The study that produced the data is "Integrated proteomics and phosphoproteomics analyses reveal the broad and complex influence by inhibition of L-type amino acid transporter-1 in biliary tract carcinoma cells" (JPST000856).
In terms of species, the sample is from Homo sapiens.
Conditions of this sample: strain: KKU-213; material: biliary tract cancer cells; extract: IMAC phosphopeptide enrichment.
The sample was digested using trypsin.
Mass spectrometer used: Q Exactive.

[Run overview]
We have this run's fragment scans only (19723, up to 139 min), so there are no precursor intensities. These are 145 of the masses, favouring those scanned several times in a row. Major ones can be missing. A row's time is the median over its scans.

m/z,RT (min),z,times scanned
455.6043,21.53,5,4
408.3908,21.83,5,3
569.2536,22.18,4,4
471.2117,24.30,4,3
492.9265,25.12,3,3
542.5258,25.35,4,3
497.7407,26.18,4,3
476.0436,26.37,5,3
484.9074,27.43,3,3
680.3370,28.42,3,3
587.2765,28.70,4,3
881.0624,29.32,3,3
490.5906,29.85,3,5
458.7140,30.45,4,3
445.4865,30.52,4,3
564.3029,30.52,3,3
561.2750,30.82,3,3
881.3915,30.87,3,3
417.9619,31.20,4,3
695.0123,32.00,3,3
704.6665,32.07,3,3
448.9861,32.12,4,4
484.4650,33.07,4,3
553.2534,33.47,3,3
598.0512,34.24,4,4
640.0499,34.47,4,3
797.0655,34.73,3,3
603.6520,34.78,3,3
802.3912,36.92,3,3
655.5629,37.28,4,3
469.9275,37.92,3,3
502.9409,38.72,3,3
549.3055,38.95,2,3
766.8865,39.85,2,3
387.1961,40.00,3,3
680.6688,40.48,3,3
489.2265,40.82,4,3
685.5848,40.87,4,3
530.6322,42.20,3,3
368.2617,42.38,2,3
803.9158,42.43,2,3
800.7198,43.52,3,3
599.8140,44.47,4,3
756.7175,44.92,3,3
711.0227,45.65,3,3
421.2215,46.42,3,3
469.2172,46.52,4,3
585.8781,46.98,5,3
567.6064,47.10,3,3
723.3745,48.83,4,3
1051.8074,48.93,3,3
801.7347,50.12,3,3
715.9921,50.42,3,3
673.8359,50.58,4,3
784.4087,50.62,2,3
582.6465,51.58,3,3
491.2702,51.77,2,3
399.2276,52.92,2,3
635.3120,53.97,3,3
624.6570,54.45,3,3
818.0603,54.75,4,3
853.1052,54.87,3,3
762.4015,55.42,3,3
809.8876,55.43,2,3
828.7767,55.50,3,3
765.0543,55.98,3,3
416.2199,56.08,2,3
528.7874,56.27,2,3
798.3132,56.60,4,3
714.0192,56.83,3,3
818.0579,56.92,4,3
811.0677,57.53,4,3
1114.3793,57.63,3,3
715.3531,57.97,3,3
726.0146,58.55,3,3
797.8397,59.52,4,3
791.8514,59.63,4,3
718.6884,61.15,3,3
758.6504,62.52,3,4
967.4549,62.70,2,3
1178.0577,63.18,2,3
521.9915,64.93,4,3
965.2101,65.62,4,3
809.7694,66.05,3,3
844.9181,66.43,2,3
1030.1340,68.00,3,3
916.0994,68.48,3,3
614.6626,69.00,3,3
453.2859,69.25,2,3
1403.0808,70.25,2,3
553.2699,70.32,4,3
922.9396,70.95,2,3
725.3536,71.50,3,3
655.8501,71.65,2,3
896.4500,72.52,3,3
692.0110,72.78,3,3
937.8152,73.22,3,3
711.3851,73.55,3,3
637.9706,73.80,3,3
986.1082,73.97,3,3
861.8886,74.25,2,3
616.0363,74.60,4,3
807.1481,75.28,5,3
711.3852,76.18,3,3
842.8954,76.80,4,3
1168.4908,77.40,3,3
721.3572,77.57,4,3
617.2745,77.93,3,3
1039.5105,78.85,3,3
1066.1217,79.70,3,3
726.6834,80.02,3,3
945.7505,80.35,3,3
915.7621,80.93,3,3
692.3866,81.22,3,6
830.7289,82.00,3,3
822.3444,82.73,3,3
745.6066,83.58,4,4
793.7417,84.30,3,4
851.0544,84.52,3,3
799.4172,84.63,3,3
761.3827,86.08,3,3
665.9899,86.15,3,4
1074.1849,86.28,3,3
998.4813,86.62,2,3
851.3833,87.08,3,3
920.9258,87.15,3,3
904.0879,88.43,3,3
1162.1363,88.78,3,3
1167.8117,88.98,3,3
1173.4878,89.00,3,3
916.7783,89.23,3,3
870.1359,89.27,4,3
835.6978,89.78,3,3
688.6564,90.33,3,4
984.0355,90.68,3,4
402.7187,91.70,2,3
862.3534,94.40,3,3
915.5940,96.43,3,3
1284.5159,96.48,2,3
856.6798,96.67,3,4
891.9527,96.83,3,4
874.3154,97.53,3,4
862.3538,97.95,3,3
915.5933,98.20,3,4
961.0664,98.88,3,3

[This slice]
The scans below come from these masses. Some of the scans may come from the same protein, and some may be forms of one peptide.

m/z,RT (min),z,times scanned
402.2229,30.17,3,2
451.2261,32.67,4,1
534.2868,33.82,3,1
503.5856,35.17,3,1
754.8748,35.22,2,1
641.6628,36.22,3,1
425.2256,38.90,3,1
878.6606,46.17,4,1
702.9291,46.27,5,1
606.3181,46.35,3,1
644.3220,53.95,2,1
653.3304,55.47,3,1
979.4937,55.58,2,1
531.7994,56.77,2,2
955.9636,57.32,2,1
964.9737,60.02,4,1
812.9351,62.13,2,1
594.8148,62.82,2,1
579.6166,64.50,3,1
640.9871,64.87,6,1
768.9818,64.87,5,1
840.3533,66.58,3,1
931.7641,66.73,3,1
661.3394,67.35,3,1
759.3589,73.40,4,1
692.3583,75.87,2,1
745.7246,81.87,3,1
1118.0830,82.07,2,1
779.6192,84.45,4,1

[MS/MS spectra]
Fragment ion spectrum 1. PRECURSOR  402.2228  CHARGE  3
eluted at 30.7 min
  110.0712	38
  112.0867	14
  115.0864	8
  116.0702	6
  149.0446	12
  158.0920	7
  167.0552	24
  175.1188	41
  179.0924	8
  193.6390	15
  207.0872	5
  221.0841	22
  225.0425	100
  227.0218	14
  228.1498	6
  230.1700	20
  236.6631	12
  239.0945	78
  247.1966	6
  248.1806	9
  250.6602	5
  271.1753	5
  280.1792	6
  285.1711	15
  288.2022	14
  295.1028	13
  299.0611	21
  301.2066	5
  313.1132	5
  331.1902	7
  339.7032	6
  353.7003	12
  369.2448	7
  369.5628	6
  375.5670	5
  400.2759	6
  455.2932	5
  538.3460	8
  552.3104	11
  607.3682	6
Ion assignments: y1 +R at 175.1188; y2 +L at 288.2022; y4 +HL at 538.3460; b1++ +[TMT6plex]-R at 193.6390; b2++ +N at 250.6602; y1-NH3 at 158.0920; y2-NH3 at 271.1753; y5-H3PO4 at 607.3682; b3-H3PO4++ at 285.1711; b4-H3PO4++ at 353.7003; precursor-H3PO4+++ at 369.5628; imm H at 110.0712; imm R-NH3 at 112.0867; tag ion at 230.1700
Possible peptides:
- [TMT6plex]-RNS[Phospho]HLLR 0.99
Protein: Zinc finger protein with KRAB and SCAN domains 4 (ZKSCAN4, Q969J2) (or a close relative)

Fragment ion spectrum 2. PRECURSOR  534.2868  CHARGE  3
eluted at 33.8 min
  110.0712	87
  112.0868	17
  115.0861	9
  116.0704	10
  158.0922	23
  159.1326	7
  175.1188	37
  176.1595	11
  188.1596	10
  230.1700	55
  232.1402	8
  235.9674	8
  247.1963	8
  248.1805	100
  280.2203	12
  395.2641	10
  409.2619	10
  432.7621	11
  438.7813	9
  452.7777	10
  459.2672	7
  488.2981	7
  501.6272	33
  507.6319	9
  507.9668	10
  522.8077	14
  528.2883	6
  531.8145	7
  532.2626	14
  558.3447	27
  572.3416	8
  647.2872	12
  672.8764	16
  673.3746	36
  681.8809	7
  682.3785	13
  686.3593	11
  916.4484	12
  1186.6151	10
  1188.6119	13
Ion assignments: y1 +R at 175.1188; y2 +G at 232.1402; y4 +VQ at 459.2672; b3++ +[TMT6plex]-K[TMT6plex]TE at 409.2619; b4++ +S at 452.7777; b5++ +A at 488.2981; y1-NH3 at 158.0922; y7-H3PO4 at 686.3593; y9-H3PO4 at 916.4484; b6-H3PO4++ at 522.8077; b7-H3PO4++ at 572.3416; precursor-H3PO4+++ at 501.6272; precursor-H2O+++ at 528.2883; imm R-NH3 at 112.0868; tag ion at 230.1700
Possible peptides:
- [TMT6plex]-K[TMT6plex]TESAS[Phospho]VQGR 0.99
Protein: Ribosome-binding protein 1 (RRBP1, Q9P2E9)

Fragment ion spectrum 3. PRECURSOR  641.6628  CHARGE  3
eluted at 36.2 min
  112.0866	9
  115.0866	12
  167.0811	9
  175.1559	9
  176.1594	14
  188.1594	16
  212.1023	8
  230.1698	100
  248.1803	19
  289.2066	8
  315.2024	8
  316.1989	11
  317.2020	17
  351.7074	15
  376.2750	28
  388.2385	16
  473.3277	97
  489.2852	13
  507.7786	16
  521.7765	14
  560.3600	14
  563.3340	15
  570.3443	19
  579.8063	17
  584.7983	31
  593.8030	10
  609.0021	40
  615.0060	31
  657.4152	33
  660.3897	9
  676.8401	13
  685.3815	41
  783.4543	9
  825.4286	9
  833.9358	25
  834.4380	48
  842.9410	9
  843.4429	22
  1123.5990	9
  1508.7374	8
Ion assignments: y1 +K[TMT6plex] at 376.2750; y2 +P at 473.3277; y3 +S at 560.3600; y4 +P at 657.4152; b1 +[TMT6plex]-S at 317.2020; b2 +A at 388.2385; b3 +T at 489.2852; b5++ +GR at 351.7074; b9++ at 521.7765; y6-H3PO4 at 783.4543; y10-H3PO4 at 1123.5990; b5-NH3 at 685.3815; b11-H3PO4++ at 584.7983; b13-H3PO4++ at 676.8401; a1 at 289.2066; precursor-H3PO4+++ at 609.0021; int PGG at 212.1023; imm R-NH3 at 112.0866; tag ion at 230.1698
Possible peptides:
- [TMT6plex]-SATGRPGGEGS[Phospho]PSPK[TMT6plex] 0.99
Protein: Serine/threonine-protein kinase PAK 6 (PAK6, Q9NQU5)

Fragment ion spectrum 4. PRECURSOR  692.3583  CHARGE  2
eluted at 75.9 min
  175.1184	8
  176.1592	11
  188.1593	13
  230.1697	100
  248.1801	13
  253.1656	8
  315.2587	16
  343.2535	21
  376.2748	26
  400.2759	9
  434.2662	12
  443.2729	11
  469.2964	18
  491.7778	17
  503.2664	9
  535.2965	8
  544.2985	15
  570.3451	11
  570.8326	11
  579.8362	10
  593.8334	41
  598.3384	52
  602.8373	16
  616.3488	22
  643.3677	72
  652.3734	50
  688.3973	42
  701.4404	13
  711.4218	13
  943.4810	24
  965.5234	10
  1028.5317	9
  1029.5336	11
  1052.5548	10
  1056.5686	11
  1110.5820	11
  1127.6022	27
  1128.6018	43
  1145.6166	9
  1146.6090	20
Ion assignments: y6 at 688.3973; b1 +[TMT6plex]-L at 343.2535; b2 +G at 400.2759; y9-H3PO4 at 943.4810; b3-H3PO4 at 469.2964; b4-H3PO4 at 598.3384; b5-H3PO4 at 711.4218; b6-H3PO4++ at 434.2662; b7-H3PO4++ at 491.7778; b8-H3PO4++ at 535.2965; a1 at 315.2587; precursor-H3PO4++ at 643.3677; tag ion at 230.1697
Possible peptides:
- [TMT6plex]-LGS[Phospho]EIRDSVV 0.99
Protein: Semaphorin-4B (SEMA4B, Q9NPR2)

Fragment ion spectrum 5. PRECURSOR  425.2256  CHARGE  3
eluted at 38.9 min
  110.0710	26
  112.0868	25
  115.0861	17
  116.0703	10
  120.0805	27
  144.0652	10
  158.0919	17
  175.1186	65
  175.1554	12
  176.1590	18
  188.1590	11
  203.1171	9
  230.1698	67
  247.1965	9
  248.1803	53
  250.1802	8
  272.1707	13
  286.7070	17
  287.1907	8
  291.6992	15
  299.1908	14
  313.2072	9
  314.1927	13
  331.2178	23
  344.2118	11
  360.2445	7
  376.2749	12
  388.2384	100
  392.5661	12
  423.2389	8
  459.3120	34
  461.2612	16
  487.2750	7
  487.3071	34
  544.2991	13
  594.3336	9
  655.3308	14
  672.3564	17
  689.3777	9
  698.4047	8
Ion assignments: y1 +R at 175.1186; b1 +[TMT6plex]-T at 331.2178; b2 +G at 388.2384; b3 +V at 487.3071; y1-NH3 at 158.0919; y2-H2O at 313.2072; y2-NH3 at 314.1927; y3-NH3 at 461.2612; y5-H3PO4 at 689.3777; y7-H3PO4++ at 423.2389; b5-H3PO4 at 698.4047; a2 at 360.2445; a3 at 459.3120; precursor-H3PO4+++ at 392.5661; imm R-NH3 at 112.0868; imm F at 120.0805; tag ion at 230.1698
Possible peptides:
- [TMT6plex]-TGVQT[Phospho]FRR 0.99
Protein: Coatomer subunit alpha (COPA, P53621)

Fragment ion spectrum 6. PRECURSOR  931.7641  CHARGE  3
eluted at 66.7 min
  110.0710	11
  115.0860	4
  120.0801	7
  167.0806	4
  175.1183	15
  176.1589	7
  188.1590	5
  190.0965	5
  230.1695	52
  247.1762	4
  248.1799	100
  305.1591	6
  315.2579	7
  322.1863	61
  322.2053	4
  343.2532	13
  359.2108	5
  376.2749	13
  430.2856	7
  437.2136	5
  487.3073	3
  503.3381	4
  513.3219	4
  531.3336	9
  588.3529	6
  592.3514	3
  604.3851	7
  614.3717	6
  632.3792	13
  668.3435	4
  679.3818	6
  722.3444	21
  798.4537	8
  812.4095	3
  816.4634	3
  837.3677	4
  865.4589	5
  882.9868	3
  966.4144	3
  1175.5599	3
Ion assignments: -
Possible peptides: unassigned

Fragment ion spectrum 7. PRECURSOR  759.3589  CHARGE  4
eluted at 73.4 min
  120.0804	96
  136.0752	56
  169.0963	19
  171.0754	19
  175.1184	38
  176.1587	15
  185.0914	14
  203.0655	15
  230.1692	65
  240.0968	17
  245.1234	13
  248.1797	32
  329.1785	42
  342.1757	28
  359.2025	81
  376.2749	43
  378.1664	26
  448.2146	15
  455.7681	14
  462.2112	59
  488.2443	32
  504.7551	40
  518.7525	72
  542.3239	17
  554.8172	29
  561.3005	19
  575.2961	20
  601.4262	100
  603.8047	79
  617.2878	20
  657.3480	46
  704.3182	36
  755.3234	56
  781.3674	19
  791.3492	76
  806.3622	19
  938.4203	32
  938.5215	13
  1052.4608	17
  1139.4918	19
Ion assignments: y1 +R at 175.1184; y3 +PS at 359.2025; y4 +E at 488.2443; y5 +E at 617.2878; y6 +S at 704.3182; y7 +S at 791.3492; y8 +F at 938.4203; y9 +N at 1052.4608; y10 +S at 1139.4918; b4 at 755.3234; b4++ at 378.1664; b6++ +PA at 462.2112; b7++ +L at 518.7525; b8++ +I at 575.2961; b9++ +G at 603.8047; y2-NH3 at 245.1234; y3-NH3 at 342.1757; b3-H3PO4 at 542.3239; b4-H3PO4 at 657.3480; b4-H3PO4++ at 329.1785; b7-H3PO4 at 938.5215; b9-H3PO4++ at 554.8172; int PA at 169.0963; int PS at 185.0914; int SD at 203.0655; imm F at 120.0804; tag ion at 230.1692
Possible peptides:
- [TMT6plex]-RS[Phospho]SDPALIGLSTSVSDSNFSSEEPSR 0.70
- [TMT6plex]-RSS[Phospho]DPALIGLSTSVSDSNFSSEEPSR 0.25
The doubt is over which residue is modified.
Protein: Partitioning defective 3 homolog (PARD3, Q8TEW0)

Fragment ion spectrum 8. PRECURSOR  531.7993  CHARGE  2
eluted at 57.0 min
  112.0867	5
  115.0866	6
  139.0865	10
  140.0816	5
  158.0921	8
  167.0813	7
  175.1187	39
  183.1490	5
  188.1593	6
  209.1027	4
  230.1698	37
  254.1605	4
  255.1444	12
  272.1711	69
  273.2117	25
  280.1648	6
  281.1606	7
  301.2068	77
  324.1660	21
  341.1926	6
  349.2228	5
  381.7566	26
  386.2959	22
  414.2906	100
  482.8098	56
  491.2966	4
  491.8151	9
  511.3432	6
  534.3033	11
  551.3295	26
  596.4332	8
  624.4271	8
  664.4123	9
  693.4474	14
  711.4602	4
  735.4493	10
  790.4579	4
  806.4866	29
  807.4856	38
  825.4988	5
Ion assignments: y1 +R at 175.1187; y2 +P at 272.1711; b1 +[TMT6plex]-A at 301.2068; b2 +L at 414.2906; b3 +P at 511.3432; b4 +L at 624.4271; y1-NH3 at 158.0921; y2-H2O at 254.1605; y2-NH3 at 255.1444; y3-H3PO4 at 341.1926; y5-H3PO4 at 551.3295; y6-H3PO4 at 664.4123; b5-H3PO4 at 693.4474; a1 at 273.2117; a2 at 386.2959; a4 at 596.4332; precursor-H3PO4++ at 482.8098; imm R-NH3 at 112.0867; tag ion at 230.1698
Possible peptides:
- [TMT6plex]-ALPLS[Phospho]PR 0.99
Protein: Cell division control protein 6 homolog (CDC6, Q99741)

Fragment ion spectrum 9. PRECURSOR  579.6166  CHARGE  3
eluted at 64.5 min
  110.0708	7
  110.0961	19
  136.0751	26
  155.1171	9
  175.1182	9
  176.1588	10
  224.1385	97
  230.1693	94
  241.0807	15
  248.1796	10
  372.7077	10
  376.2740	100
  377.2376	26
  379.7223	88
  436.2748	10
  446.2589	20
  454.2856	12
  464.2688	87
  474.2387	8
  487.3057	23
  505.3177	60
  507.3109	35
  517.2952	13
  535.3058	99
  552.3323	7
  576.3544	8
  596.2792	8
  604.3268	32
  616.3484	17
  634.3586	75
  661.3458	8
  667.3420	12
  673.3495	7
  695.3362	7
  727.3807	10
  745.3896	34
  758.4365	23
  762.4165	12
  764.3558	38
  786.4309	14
Ion assignments: y1 +K[TMT6plex] at 376.2740; y2 +E at 505.3177; y3 +E at 634.3586; y4 +Q at 762.4165; b1 +[TMT6plex]-F at 377.2376; b2 +S at 464.2688; b3 +A at 535.3058; b4 +C[Carbamidomethyl] at 695.3362; y2-H2O at 487.3057; y3-H2O at 616.3484; y4-NH3 at 745.3896; y4-H2O++ at 372.7077; b2-H2O at 446.2589; b3-H2O at 517.2952; b5-H3PO4 at 764.3558; a2 at 436.2748; a3 at 507.3109; a4 at 667.3420; tag ion at 230.1693
Possible peptides:
- [TMT6plex]-FSAC[Carbamidomethyl]S[Phospho]LQEEK[TMT6plex] 0.99
Protein: Hyccin (HYCC1, Q9BYI3)

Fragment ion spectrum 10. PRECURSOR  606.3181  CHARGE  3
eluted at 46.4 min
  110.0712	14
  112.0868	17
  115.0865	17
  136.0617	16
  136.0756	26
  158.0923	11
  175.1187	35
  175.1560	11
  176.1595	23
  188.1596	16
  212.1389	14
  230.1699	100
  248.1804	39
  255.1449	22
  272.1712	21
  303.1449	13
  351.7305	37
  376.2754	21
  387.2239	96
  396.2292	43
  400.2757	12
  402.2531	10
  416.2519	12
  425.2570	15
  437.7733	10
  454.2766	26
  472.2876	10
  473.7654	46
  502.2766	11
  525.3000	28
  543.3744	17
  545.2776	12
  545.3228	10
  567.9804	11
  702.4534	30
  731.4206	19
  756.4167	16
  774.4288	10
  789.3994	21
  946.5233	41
Ion assignments: y1 +R at 175.1187; y2 +P at 272.1712; y4 +SL at 472.2876; b2 +[TMT6plex]-K[TMT6plex]D at 702.4534; b2++ at 351.7305; b3++ +E at 416.2519; b4 +N[Deamidated] at 946.5233; b4++ at 473.7654; y1-NH3 at 158.0923; y2-NH3 at 255.1449; y4-H2O at 454.2766; imm R-NH3 at 112.0868; imm Y at 136.0756; tag ion at 230.1699
Possible peptides:
- [TMT6plex]-K[TMT6plex]DEN[Deamidated]Y[Phospho]RSLPR 0.70
Protein: Partitioning defective 3 homolog (PARD3, Q8TEW0), if the peptide is right

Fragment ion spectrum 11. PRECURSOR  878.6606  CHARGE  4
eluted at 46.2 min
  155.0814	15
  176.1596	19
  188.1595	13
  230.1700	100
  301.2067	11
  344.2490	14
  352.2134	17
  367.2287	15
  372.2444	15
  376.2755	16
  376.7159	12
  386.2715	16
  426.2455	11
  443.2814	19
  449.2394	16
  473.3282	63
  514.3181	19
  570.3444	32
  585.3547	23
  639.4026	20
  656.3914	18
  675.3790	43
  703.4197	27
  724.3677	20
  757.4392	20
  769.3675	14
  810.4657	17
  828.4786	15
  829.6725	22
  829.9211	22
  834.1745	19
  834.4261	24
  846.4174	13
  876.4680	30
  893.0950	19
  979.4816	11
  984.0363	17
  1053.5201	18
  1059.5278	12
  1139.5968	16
Ion assignments: y1 +K[TMT6plex] at 376.2755; y2 +P at 473.3282; b1 +[TMT6plex]-H at 367.2287; b5 at 769.3675; y4-H3PO4 at 639.4026; b7-NH3 at 979.4816; tag ion at 230.1700
Possible peptides:
- [TMT6plex]-HGSEEARPQSC[Carbamidomethyl]LVGSATGRPGGEGS[Phospho]PS[Phospho]PK[TMT6plex] with an M+1 precursor 0.25
- [TMT6plex]-HGSEEARPQS[Phospho]C[Carbamidomethyl]LVGSATGRPGGEGSPS[Phospho]PK[TMT6plex] with an M+1 precursor 0.15
- [TMT6plex]-HGSEEARPQSC[Carbamidomethyl]LVGS[Phospho]ATGRPGGEGSPS[Phospho]PK[TMT6plex] with an M+1 precursor 0.10
- [TMT6plex]-HGSEEARPQSC[Carbamidomethyl]LVGSAT[Phospho]GRPGGEGSPS[Phospho]PK[TMT6plex] with an M+1 precursor 0.05
The doubt is over which residue is modified.
Protein: Serine/threonine-protein kinase PAK 6 (PAK6, Q9NQU5), if the peptide is right

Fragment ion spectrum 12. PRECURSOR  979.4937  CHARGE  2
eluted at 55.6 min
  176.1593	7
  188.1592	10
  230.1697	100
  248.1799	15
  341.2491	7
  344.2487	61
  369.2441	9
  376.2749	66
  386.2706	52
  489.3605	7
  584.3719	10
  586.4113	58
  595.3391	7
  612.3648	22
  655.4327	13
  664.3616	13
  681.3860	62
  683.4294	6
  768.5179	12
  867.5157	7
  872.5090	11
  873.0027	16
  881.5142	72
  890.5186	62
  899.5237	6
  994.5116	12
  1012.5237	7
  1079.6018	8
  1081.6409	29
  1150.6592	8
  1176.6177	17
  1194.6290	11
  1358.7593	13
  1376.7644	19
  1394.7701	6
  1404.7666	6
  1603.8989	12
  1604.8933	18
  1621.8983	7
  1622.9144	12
Ion assignments: y1 +K[TMT6plex] at 376.2749; y2 +I at 489.3605; y3 +P at 586.4113; b1 +[TMT6plex]-R at 386.2706; b3 +PE at 612.3648; y4-H3PO4 at 655.4327; y5-H3PO4 at 768.5179; y8-H3PO4 at 1081.6409; b3-NH3 at 595.3391; b4-H3PO4 at 681.3860; b7-H3PO4 at 994.5116; a3 at 584.3719; tag ion at 230.1697
Possible peptides:
- [TMT6plex]-RPES[Phospho]PSEIS[Phospho]PIK[TMT6plex] 0.99
Protein: Wings apart-like protein homolog (WAPL, Q7Z5K2)

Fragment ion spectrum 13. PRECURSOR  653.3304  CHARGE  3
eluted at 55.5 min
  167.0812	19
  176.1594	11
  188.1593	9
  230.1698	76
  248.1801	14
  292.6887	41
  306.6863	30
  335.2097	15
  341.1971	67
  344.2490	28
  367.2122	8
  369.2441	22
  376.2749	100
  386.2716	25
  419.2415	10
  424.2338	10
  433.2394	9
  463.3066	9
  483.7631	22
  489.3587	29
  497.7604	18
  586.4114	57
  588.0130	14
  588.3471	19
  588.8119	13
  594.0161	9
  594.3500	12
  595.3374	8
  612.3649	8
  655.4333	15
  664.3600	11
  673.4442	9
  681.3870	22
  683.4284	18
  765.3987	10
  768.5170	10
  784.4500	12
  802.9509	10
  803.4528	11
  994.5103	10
The same neutral mass as scan 12, in a different charge state and at about the same time. Shared peaks include that scan's b1, b3, y1, y2 and y3.
Ion assignments: y1 +K[TMT6plex] at 376.2749; y2 +I at 489.3587; y3 +P at 586.4114; b1 +[TMT6plex]-R at 386.2716; b3 +PE at 612.3649; b3++ at 306.6863; y4-H3PO4 at 655.4333; y5-H3PO4 at 768.5170; b3-H2O at 594.3500; b3-NH3 at 595.3374; b4-H3PO4 at 681.3870; b4-H3PO4++ at 341.1971; b6-H3PO4++ at 433.2394; b7-H3PO4 at 994.5103; b7-H3PO4++ at 497.7604; tag ion at 230.1698
Possible peptides:
- [TMT6plex]-RPES[Phospho]PSEIS[Phospho]PIK[TMT6plex] 0.99
Protein: Wings apart-like protein homolog (WAPL, Q7Z5K2)

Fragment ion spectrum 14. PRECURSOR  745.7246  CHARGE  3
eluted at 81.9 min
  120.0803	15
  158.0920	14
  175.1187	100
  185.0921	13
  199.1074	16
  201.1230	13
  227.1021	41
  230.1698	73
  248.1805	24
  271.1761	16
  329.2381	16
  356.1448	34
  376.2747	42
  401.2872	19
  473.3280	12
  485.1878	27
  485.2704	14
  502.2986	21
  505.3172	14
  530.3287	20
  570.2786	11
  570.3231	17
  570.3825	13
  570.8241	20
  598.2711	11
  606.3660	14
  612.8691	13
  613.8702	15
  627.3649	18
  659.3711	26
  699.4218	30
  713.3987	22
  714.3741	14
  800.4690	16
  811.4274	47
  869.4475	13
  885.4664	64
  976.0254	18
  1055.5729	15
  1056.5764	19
Ion assignments: y1 +R at 175.1187; y3 +LL at 401.2872; y4 +E at 530.3287; y5 +E at 659.3711; y7 +PE at 885.4664; y9 +GI at 1055.5729; y1-NH3 at 158.0920; y2-NH3 at 271.1761; b7-H3PO4++ at 485.2704; b9-H3PO4++ at 570.3231; int PEE at 356.1448; int PEEE at 485.1878; int PEEEL at 598.2711; tag ion at 230.1698; b9-H3PO4++ isotope at 570.8241; y9 isotope at 1056.5764
Possible peptides:
- [TMT6plex]-ASS[Phospho]RLENLGIPEEELLR 0.50
- [TMT6plex]-AS[Phospho]SRLENLGIPEEELLR 0.50
The doubt is over which residue is modified.
Protein: Protein Dr1 (DR1, Q01658)

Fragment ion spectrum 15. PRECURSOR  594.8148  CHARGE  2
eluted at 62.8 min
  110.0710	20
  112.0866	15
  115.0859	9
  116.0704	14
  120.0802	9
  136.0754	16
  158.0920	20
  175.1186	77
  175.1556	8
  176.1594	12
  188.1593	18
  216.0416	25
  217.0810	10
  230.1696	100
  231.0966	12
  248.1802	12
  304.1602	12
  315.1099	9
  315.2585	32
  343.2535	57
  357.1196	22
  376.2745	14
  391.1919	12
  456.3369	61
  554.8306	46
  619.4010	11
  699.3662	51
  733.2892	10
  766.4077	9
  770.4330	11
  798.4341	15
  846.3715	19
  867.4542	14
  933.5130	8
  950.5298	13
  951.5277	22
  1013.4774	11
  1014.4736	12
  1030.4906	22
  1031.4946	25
Ion assignments: y1 +R at 175.1186; y2 +E at 304.1602; y3 +S at 391.1919; y5 +Y[Phospho]V at 733.2892; y6 +I at 846.3715; b1 +[TMT6plex]-L at 343.2535; b2 +I at 456.3369; b3 +Y[Phospho] at 699.3662; b4 +V at 798.4341; y1-NH3 at 158.0920; b5-H2O at 867.4542; a1 at 315.2585; int SE at 217.0810; int IY[Phospho] at 357.1196; imm R-NH3 at 112.0866; imm Y at 136.0754; imm Y(ph) at 216.0416; tag ion at 230.1696
Possible peptides:
- [TMT6plex]-LIY[Phospho]VSER 0.99
Protein: Hyccin (HYCC1, Q9BYI3)

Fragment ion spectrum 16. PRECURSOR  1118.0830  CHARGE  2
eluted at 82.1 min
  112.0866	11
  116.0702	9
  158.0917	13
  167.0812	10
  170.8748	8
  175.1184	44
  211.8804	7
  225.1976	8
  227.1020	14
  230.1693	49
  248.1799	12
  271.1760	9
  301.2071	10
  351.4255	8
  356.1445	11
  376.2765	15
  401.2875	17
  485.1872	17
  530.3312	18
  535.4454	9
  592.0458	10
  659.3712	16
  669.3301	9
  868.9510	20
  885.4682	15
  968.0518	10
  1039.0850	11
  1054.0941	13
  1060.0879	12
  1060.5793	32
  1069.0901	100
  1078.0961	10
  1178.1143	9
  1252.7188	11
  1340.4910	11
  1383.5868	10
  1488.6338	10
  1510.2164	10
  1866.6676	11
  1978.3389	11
Ion assignments: y1 +R at 175.1184; y3 +LL at 401.2875; y4 +E at 530.3312; y5 +E at 659.3712; y7 +PE at 885.4682; b1 +[TMT6plex]-A at 301.2071; y1-NH3 at 158.0917; y2-NH3 at 271.1760; b10-H3PO4 at 1252.7188; b14-H3PO4++ at 868.9510; precursor-H3PO4++ at 1069.0901; int PE at 227.1020; int PEE at 356.1445; int PEEE at 485.1872; imm R-NH3 at 112.0866; tag ion at 230.1693
Possible peptides:
- [TMT6plex]-AS[Phospho]SRLENLGIPEEELLR 0.45
- [TMT6plex]-ASS[Phospho]RLENLGIPEEELLR 0.45
The doubt is over which residue is modified.
Protein: Protein Dr1 (DR1, Q01658)

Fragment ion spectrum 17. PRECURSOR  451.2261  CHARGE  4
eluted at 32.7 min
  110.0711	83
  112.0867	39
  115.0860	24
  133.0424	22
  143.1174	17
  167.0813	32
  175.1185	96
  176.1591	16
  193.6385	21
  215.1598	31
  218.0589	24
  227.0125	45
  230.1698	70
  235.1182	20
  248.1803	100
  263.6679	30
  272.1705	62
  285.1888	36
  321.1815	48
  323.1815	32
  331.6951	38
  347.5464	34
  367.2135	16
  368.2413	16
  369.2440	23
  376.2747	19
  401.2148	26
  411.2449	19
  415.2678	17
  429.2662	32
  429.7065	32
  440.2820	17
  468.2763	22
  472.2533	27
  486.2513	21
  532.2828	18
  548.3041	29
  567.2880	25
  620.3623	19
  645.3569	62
Ion assignments: y1 +R at 175.1185; y2 +P at 272.1705; y5++ +PHR at 331.6951; y6++ +A at 367.2135; y9++ +C[Carbamidomethyl]GL at 532.2828; b1++ +[TMT6plex]-R at 193.6385; y3-NH3 at 411.2449; y4-NH3 at 548.3041; y5-NH3 at 645.3569; y5-NH3++ at 323.1815; b2-NH3 at 440.2820; b3-H3PO4++ at 263.6679; b4-H3PO4++ at 321.1815; b6-H3PO4++ at 429.7065; b7-H3PO4++ at 486.2513; int C[Carbamidomethyl]G at 218.0589; int PH at 235.1182; imm H at 110.0711; imm R-NH3 at 112.0867; imm C(cam) at 133.0424; tag ion at 230.1698
Possible peptides:
- [TMT6plex]-RAS[Phospho]DC[Carbamidomethyl]GLAPHRPR 0.99
Protein: SH2 domain-containing protein 5 (SH2D5, Q6ZV89)

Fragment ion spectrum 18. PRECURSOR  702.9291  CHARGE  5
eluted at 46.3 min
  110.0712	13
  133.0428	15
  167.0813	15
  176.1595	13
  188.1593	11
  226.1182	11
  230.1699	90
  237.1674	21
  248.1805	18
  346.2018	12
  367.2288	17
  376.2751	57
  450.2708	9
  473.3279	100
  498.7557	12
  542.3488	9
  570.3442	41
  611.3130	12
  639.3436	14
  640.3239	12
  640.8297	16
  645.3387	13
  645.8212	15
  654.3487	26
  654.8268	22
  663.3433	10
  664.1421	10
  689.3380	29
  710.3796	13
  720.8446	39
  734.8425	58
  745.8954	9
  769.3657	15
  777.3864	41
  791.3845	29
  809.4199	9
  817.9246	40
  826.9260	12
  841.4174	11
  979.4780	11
Ion assignments: y1 +K[TMT6plex] at 376.2751; y2 +P at 473.3279; y2++ at 237.1674; b1 +[TMT6plex]-H at 367.2288; b4 +GSE at 640.3239; b5 +E at 769.3657; b7++ +AR at 498.7557; b9++ +PQ at 611.3130; b10++ +S at 654.8268; b11++ +C[Carbamidomethyl] at 734.8425; b12++ +L at 791.3845; y3-H3PO4 at 542.3488; b7-NH3 at 979.4780; b10-H2O++ at 645.8212; int PQ at 226.1182; imm H at 110.0712; imm C(cam) at 133.0428; tag ion at 230.1699
Possible peptides:
- [TMT6plex]-HGSEEARPQSC[Carbamidomethyl]LVGSATGRPGGEGS[Phospho]PS[Phospho]PK[TMT6plex] 0.35
- [TMT6plex]-HGSEEARPQSC[Carbamidomethyl]LVGS[Phospho]ATGRPGGEGSPS[Phospho]PK[TMT6plex] 0.20
- [TMT6plex]-HGSEEARPQSC[Carbamidomethyl]LVGS[Phospho]ATGRPGGEGS[Phospho]PSPK[TMT6plex] 0.15
- [TMT6plex]-HGSEEARPQSC[Carbamidomethyl]LVGSAT[Phospho]GRPGGEGSPS[Phospho]PK[TMT6plex] 0.10
The doubt is over which residue is modified.
Protein: Serine/threonine-protein kinase PAK 6 (PAK6, Q9NQU5), if the peptide is right

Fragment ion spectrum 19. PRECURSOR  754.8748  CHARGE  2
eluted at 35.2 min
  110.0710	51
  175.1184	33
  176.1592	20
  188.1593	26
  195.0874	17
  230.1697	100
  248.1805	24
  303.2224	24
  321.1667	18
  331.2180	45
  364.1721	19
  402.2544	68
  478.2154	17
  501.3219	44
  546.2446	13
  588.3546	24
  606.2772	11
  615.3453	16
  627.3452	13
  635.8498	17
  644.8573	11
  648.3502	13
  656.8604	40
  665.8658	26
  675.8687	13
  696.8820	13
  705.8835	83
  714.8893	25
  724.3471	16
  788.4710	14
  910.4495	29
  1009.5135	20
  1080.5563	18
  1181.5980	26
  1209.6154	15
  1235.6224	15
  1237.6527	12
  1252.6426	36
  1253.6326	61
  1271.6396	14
Ion assignments: y1 +R at 175.1184; b1 +[TMT6plex]-T at 331.2180; b2 +A at 402.2544; b3 +V at 501.3219; b4 +S at 588.3546; b6 +VT at 788.4710; y7-H3PO4 at 724.3471; y9-H3PO4 at 910.4495; y10-H3PO4 at 1009.5135; y11-H3PO4 at 1080.5563; a1 at 303.2224; precursor-H3PO4++ at 705.8835; int GH at 195.0874; imm H at 110.0710; tag ion at 230.1697
Possible peptides:
- [TMT6plex]-TAVSVTQGGHS[Phospho]R 0.95
Protein: Pre-B-cell leukemia transcription factor 2 (PBX2, P40425)

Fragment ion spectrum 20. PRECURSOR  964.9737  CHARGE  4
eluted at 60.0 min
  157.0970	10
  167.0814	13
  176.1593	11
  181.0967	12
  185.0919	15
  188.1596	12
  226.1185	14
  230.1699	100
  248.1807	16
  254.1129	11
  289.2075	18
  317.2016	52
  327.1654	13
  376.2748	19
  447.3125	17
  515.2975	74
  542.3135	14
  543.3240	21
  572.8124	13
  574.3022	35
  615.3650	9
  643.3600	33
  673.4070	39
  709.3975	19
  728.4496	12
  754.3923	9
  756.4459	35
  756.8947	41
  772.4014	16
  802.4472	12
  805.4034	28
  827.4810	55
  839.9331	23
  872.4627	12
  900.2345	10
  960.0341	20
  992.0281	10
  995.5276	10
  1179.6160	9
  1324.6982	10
Ion assignments: y1 +K[TMT6plex] at 376.2748; y2 +A at 447.3125; y4 +PE at 673.4070; y5 +E at 802.4472; y7++ +AR at 515.2975; y8++ +D at 572.8124; y12++ at 756.8947; b1 +[TMT6plex]-S at 317.2016; b3 +PQ at 542.3135; b4 +T at 643.3600; b5 +L at 756.4459; b6 +A at 827.4810; b11 at 1324.6982; y14-H3PO4++ at 839.9331; b15-H3PO4++ at 992.0281; a1 at 289.2075; a4 at 615.3650; a5 at 728.4496; int VG at 157.0970; int PQ at 226.1185; int PQT at 327.1654; tag ion at 230.1699
Possible peptides:
- [TMT6plex]-SPQTLAPVGEDAM[Oxidation]K[TMT6plex]T[Phospho]PS[Phospho]PAAEDAREPEAK[TMT6plex] 0.99
Protein: Symplekin (SYMPK, Q92797)

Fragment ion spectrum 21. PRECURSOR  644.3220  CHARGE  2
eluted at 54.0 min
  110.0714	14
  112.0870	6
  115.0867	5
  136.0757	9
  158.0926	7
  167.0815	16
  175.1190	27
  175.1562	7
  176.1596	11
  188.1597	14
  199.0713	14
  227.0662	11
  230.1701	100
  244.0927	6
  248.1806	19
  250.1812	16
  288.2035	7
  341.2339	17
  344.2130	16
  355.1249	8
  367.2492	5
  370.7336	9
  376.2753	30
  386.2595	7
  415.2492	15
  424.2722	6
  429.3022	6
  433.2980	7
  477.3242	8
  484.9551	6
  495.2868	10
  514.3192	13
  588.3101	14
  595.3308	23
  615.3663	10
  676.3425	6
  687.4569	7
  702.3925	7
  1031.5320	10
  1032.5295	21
Ion assignments: y1 +R at 175.1190; y2 +I at 288.2035; b1 +[TMT6plex]-N at 344.2130; b2 +A at 415.2492; b3 +V at 514.3192; b4 +T at 615.3663; b5 +S at 702.3925; y1-NH3 at 158.0926; y6-H3PO4 at 676.3425; precursor-H3PO4++ at 595.3308; imm R-NH3 at 112.0870; tag ion at 230.1701
Possible peptides:
- [TMT6plex]-NAVTSMS[Phospho]IR 0.75
- [TMT6plex]-NAVTS[Phospho]MSIR 0.20
The doubt is over which residue is modified.
Protein: Hyccin (HYCC1, Q9BYI3)

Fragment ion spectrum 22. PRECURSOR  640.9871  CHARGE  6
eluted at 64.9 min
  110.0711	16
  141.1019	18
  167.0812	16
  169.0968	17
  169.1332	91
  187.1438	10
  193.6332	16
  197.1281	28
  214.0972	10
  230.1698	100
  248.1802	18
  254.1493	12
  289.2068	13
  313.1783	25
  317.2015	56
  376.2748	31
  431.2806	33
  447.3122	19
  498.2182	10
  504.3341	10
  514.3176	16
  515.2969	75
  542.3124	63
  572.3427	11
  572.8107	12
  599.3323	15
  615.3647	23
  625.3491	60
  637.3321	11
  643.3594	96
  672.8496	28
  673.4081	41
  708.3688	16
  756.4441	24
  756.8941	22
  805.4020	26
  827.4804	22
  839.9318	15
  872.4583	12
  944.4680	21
Against scan 20, this peptide measures about 15.99 Da lighter. Recurring here: that scan's b5, b6, y1, y2, y4, y7++, y8++ and y12++.
Ion assignments: y1 +K[TMT6plex] at 376.2748; y2 +A at 447.3122; y4 +PE at 673.4081; y7++ +ARE at 515.2969; y8++ +D at 572.8107; y9++ +E at 637.3321; y10++ +A at 672.8496; y11++ +A at 708.3688; y12++ +P at 756.8941; b1 +[TMT6plex]-S at 317.2015; b3 +PQ at 542.3124; b4 +T at 643.3594; b5 +L at 756.4441; b6 +A at 827.4804; y14-H3PO4++ at 839.9318; b4-H2O at 625.3491; a1 at 289.2068; a3 at 514.3176; a4 at 615.3647; int AP-CO at 141.1019; int AP at 169.0968; int PV-CO at 169.1332; int PV at 197.1281; int PVG at 254.1493; int PVGED at 498.2182; tag ion at 230.1698
Possible peptides:
- [TMT6plex]-SPQTLAPVGEDAMK[TMT6plex]T[Phospho]PS[Phospho]PAAEDAREPEAK[TMT6plex] 0.99
Protein: Symplekin (SYMPK, Q92797)

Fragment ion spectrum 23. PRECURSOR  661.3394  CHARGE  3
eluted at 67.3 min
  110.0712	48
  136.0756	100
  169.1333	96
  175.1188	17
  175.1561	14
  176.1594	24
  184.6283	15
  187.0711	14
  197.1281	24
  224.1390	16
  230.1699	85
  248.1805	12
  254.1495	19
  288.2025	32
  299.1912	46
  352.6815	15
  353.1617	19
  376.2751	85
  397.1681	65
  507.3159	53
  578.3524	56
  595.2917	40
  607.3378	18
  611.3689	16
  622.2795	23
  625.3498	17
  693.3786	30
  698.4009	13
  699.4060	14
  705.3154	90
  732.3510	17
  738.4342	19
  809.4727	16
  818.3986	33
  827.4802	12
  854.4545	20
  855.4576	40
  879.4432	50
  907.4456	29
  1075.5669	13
Ion assignments: y1 +K[TMT6plex] at 376.2751; y2 +M at 507.3159; y3 +A at 578.3524; y4 +D at 693.3786; y6 +GE at 879.4432; y8 +PV at 1075.5669; b1 +[TMT6plex]-S[Phospho] at 397.1681; b3 +PQ at 622.2795; b6 +TLA at 907.4456; b4-H3PO4 at 625.3498; b4-H2O at 705.3154; b5-H3PO4 at 738.4342; b5-H2O at 818.3986; b6-H3PO4 at 809.4727; int PV-CO at 169.1333; int GE at 187.0711; int PV at 197.1281; int PVG at 254.1495; tag ion at 230.1699
Possible peptides:
- [TMT6plex]-S[Phospho]PQTLAPVGEDAMK[TMT6plex] 0.99
Protein: Symplekin (SYMPK, Q92797)

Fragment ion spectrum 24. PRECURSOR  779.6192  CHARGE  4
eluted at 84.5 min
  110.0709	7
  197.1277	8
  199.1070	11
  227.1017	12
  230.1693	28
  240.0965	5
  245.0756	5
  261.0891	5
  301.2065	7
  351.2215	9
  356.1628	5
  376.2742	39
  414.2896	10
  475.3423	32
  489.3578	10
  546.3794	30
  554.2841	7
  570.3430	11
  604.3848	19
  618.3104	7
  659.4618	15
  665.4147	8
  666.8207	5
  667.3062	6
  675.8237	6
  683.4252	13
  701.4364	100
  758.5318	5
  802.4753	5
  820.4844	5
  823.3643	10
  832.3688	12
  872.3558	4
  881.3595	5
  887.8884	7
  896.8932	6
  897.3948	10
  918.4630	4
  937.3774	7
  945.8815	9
Ion assignments: y1 +K[TMT6plex] at 376.2742; y2 +V at 475.3423; y3 +E at 604.3848; y4 +P at 701.4364; y4++ at 351.2215; b1 +[TMT6plex]-A at 301.2065; b2 +L at 414.2896; b6 at 918.4630; b10++ at 667.3062; b4-H3PO4 at 570.3430; b5-H3PO4 at 683.4252; b6-H3PO4 at 820.4844; b9-H3PO4++ at 554.2841; b10-H3PO4++ at 618.3104; b11-H3PO4++ at 675.8237; b14-H3PO4++ at 881.3595; b15-H3PO4++ at 945.8815; int PE-CO at 199.1070; int PE at 227.1017; int ED at 245.0756; imm H at 110.0709; tag ion at 230.1693
Possible peptides:
- [TMT6plex]-ALSS[Phospho]LHGDDQDS[Phospho]EDEVLTIPEVK[TMT6plex] 0.50
- [TMT6plex]-ALS[Phospho]SLHGDDQDS[Phospho]EDEVLTIPEVK[TMT6plex] 0.45
The doubt is over which residue is modified.
Protein: Cation-independent mannose-6-phosphate receptor (IGF2R, P11717)

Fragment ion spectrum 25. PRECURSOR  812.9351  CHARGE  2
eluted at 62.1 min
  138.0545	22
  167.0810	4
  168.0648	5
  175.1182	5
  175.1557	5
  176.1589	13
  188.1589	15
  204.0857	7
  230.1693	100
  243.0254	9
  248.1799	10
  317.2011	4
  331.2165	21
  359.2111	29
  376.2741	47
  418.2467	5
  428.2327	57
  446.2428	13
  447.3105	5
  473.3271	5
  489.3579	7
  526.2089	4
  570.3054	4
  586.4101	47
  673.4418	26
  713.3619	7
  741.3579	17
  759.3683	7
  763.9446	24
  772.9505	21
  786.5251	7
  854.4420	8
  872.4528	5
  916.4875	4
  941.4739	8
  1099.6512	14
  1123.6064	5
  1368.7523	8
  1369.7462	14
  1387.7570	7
Compared with scan 13, the neutral mass is about 333.11 Da lighter. The peaks in common include scan 13's y1, y2 and y3.
Ion assignments: y1 +K[TMT6plex] at 376.2741; y2 +I at 489.3579; y3 +P at 586.4101; y4 +S at 673.4418; y5 +I at 786.5251; y8 +PSE at 1099.6512; b1 +[TMT6plex]-E at 359.2111; b2 +S[Phospho] at 526.2089; b2-H3PO4 at 428.2327; b5-H3PO4 at 741.3579; b6-H3PO4 at 854.4420; b7-H3PO4 at 941.4739; a1 at 331.2165; precursor-H3PO4++ at 763.9446; tag ion at 230.1693
Possible peptides:
- [TMT6plex]-ES[Phospho]PSEISPIK[TMT6plex] 0.98
Protein: Wings apart-like protein homolog (WAPL, Q7Z5K2)

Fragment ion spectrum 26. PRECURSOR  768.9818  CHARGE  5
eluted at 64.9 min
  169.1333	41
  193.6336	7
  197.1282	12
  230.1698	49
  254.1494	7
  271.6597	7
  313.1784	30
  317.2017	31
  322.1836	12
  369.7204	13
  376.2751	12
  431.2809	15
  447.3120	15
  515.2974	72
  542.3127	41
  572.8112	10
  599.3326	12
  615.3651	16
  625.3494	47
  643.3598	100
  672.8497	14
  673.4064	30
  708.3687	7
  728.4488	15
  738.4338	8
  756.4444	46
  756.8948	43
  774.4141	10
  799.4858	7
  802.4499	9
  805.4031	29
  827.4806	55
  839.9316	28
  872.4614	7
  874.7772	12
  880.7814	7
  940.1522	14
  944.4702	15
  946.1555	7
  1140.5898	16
Same neutral mass as scan 22, at another charge and at about the same time. The peaks in common include scan 22's y1, y2, y4, y7++, y8++, y10++, y11++ and y12++.
Ion assignments: y1 +K[TMT6plex] at 376.2751; y2 +A at 447.3120; y4 +PE at 673.4064; y5 +E at 802.4499; y7++ +AR at 515.2974; y8++ +D at 572.8112; y10++ +AE at 672.8497; y11++ +A at 708.3687; y12++ +P at 756.8948; b1 +[TMT6plex]-S at 317.2017; b3 +PQ at 542.3127; b4 +T at 643.3598; b5 +L at 756.4444; b6 +A at 827.4806; y14-H3PO4++ at 839.9316; b4-H2O at 625.3494; b5-H2O at 738.4338; a4 at 615.3651; a5 at 728.4488; a6 at 799.4858; int PV-CO at 169.1333; int PV at 197.1282; int PVG at 254.1494; tag ion at 230.1698
Possible peptides:
- [TMT6plex]-SPQTLAPVGEDAMK[TMT6plex]T[Phospho]PS[Phospho]PAAEDAREPEAK[TMT6plex] 0.99
Protein: Symplekin (SYMPK, Q92797)

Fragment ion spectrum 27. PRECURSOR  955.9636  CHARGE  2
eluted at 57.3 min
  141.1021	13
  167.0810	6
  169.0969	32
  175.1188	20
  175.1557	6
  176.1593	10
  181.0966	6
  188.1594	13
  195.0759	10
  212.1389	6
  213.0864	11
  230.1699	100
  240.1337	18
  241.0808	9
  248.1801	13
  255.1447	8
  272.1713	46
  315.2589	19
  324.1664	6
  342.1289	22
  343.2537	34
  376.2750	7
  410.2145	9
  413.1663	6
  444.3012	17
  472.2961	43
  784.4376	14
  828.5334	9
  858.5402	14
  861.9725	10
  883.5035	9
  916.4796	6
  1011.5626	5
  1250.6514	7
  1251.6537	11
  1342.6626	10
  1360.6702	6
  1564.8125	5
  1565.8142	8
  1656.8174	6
Ion assignments: y1 +R at 175.1188; y2 +P at 272.1713; b1 +[TMT6plex]-L at 343.2537; b2 +E at 472.2961; b5 +PTN at 784.4376; b6 +V at 883.5035; b7 +Q at 1011.5626; y2-NH3 at 255.1447; a1 at 315.2589; a2 at 444.3012; tag ion at 230.1699
Possible peptides:
- [TMT6plex]-LEPTNVQTVTC[Carbamidomethyl]S[Phospho]PR 0.85
- [TMT6plex]-LEPTNVQT[Phospho]VTC[Carbamidomethyl]SPR 0.05
The doubt is over which residue is modified.
Protein: Cell division control protein 6 homolog (CDC6, Q99741)

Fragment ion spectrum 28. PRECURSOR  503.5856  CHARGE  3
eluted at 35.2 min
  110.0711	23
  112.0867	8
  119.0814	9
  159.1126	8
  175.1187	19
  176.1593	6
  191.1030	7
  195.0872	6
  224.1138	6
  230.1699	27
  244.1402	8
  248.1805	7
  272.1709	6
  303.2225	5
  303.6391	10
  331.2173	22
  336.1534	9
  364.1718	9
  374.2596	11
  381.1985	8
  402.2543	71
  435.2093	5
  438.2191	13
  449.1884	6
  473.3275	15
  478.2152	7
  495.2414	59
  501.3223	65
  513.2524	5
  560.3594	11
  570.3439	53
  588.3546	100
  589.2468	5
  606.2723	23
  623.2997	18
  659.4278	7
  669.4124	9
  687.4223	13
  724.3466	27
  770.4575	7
Same neutral mass as scan 19, in a different charge state and at about the same time. Shared peaks include scan 19's b1, b2, b3, b4 and y1.
Ion assignments: y1 +R at 175.1187; b1 +[TMT6plex]-T at 331.2173; b2 +A at 402.2543; b3 +V at 501.3223; b4 +S at 588.3546; b5 +V at 687.4223; y2-H3PO4 at 244.1402; y3-H3PO4 at 381.1985; y3-H3PO4++ at 191.1030; y4-H3PO4 at 438.2191; y5-H3PO4 at 495.2414; y6-H3PO4 at 623.2997; y7-H3PO4 at 724.3466; b4-H2O at 570.3439; b5-H2O at 669.4124; b6-H2O at 770.4575; a1 at 303.2225; a2 at 374.2596; a3 at 473.3275; a4 at 560.3594; a5 at 659.4278; int GH at 195.0872; imm H at 110.0711; imm R-NH3 at 112.0867; tag ion at 230.1699
Possible peptides:
- [TMT6plex]-TAVSVTQGGHS[Phospho]R 0.99
Protein: Pre-B-cell leukemia transcription factor 2 (PBX2, P40425)

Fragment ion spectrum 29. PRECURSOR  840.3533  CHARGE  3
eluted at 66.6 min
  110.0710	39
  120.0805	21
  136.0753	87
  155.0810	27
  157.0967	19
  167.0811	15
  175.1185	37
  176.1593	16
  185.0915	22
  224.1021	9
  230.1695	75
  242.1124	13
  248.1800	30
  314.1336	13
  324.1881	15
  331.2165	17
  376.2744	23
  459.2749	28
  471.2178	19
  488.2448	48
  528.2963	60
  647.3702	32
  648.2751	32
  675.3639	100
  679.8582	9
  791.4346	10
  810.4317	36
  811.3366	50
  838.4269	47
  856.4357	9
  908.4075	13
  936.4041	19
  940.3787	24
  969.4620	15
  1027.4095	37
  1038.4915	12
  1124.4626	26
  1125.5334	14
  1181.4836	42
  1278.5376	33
Ion assignments: y1 +R at 175.1185; y4 +PSE at 488.2448; y5 +C[Carbamidomethyl] at 648.2751; y6 +Y at 811.3366; y7 +E at 940.3787; y8 +S at 1027.4095; y9 +P at 1124.4626; y10 +G at 1181.4836; y11 +P at 1278.5376; b1 +[TMT6plex]-T at 331.2165; b2 +Q at 459.2749; b5 +S[Phospho]FY at 936.4041; y4-NH3 at 471.2178; b3-H3PO4 at 528.2963; b4-H3PO4 at 675.3639; b5-H3PO4 at 838.4269; b6-H3PO4 at 969.4620; a5 at 908.4075; int PG at 155.0810; int SP-CO at 157.0967; int SP-H2O at 167.0811; int SP at 185.0915; int SPG-H2O at 224.1021; int SPG at 242.1124; int PSE at 314.1336; imm F at 120.0805; imm Y at 136.0753; tag ion at 230.1695
Possible peptides:
- [TMT6plex]-TQS[Phospho]FYMSSPGPSEYC[Carbamidomethyl]PSER 0.99
Protein: Protein spire homolog 1 (SPIRE1, Q08AE8)

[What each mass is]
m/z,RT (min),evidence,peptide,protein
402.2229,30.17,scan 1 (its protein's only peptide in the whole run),[TMT6plex]-RNS[Phospho]HLLR,ZKSCAN4 (or a close relative) (rests on one peptide)
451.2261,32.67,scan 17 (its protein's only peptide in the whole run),[TMT6plex]-RAS[Phospho]DC[Carbamidomethyl]GLAPHRPR,SH2D5 (rests on one peptide)
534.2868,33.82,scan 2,[TMT6plex]-K[TMT6plex]TESAS[Phospho]VQGR,RRBP1
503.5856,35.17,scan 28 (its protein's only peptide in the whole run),[TMT6plex]-TAVSVTQGGHS[Phospho]R,PBX2 (rests on one peptide)
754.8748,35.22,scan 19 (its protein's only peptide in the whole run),[TMT6plex]-TAVSVTQGGHS[Phospho]R,PBX2 (rests on one peptide)
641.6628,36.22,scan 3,[TMT6plex]-SATGRPGGEGS[Phospho]PSPK[TMT6plex],PAK6
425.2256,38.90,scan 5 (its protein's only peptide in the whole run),[TMT6plex]-TGVQT[Phospho]FRR,COPA (rests on one peptide)
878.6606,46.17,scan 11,[TMT6plex]-HGSEEARPQSC[Carbamidomethyl]LVGSATGRPGGEGS[Phospho]PS[Phospho]PK[TMT6plex] with an M+1 precursor (only a guess),"PAK6, if the peptide is right"
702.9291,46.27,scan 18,[TMT6plex]-HGSEEARPQSC[Carbamidomethyl]LVGSATGRPGGEGS[Phospho]PS[Phospho]PK[TMT6plex] (only a guess),"PAK6, if the peptide is right"
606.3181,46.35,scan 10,[TMT6plex]-K[TMT6plex]DEN[Deamidated]Y[Phospho]RSLPR (uncertain),"PARD3, if the peptide is right"
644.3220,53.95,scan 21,[TMT6plex]-NAVTSMS[Phospho]IR (site uncertain),HYCC1
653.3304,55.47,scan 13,[TMT6plex]-RPES[Phospho]PSEIS[Phospho]PIK[TMT6plex],WAPL
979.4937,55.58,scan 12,[TMT6plex]-RPES[Phospho]PSEIS[Phospho]PIK[TMT6plex],WAPL
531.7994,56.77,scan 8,[TMT6plex]-ALPLS[Phospho]PR,CDC6
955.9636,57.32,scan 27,[TMT6plex]-LEPTNVQTVTC[Carbamidomethyl]S[Phospho]PR (site uncertain),CDC6
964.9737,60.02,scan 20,[TMT6plex]-SPQTLAPVGEDAM[Oxidation]K[TMT6plex]T[Phospho]PS[Phospho]PAAEDAREPEAK[TMT6plex],SYMPK
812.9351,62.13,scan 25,[TMT6plex]-ES[Phospho]PSEISPIK[TMT6plex],WAPL
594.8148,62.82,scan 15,[TMT6plex]-LIY[Phospho]VSER,HYCC1
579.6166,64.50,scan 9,[TMT6plex]-FSAC[Carbamidomethyl]S[Phospho]LQEEK[TMT6plex],HYCC1
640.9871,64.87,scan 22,[TMT6plex]-SPQTLAPVGEDAMK[TMT6plex]T[Phospho]PS[Phospho]PAAEDAREPEAK[TMT6plex],SYMPK
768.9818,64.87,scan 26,[TMT6plex]-SPQTLAPVGEDAMK[TMT6plex]T[Phospho]PS[Phospho]PAAEDAREPEAK[TMT6plex],SYMPK
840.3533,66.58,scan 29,[TMT6plex]-TQS[Phospho]FYMSSPGPSEYC[Carbamidomethyl]PSER,SPIRE1
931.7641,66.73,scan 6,unassigned,-
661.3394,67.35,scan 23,[TMT6plex]-S[Phospho]PQTLAPVGEDAMK[TMT6plex],SYMPK
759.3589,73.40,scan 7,[TMT6plex]-RS[Phospho]SDPALIGLSTSVSDSNFSSEEPSR (site uncertain),PARD3
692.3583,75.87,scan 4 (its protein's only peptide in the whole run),[TMT6plex]-LGS[Phospho]EIRDSVV,SEMA4B (rests on one peptide)
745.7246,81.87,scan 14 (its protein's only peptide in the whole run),[TMT6plex]-ASS[Phospho]RLENLGIPEEELLR (site uncertain),DR1 (rests on one peptide)
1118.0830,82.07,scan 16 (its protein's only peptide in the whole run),[TMT6plex]-AS[Phospho]SRLENLGIPEEELLR (site uncertain),DR1 (rests on one peptide)
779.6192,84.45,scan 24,[TMT6plex]-ALSS[Phospho]LHGDDQDS[Phospho]EDEVLTIPEVK[TMT6plex] (site uncertain),IGF2R

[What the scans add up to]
- Scans 8 and 27: 2 peptides of Cell division control protein 6 homolog (CDC6, Q99741). These scans cover residues 34-47 and 50-56 of its 560 residues.
- Scans 9, 15 and 21: 3 peptides of Hyccin (HYCC1, Q9BYI3). These scans cover residues 315-323 and 481-497 of its 521 residues.
- Scans 12, 13 and 25: 2 peptides of Wings apart-like protein homolog (WAPL, Q7Z5K2). These scans cover residues 218-229 of its 1190 residues.
- Scans 20, 22, 23 and 26: 2 peptides of Symplekin (SYMPK, Q92797). These scans cover residues 1243-1271 of its 1274 residues.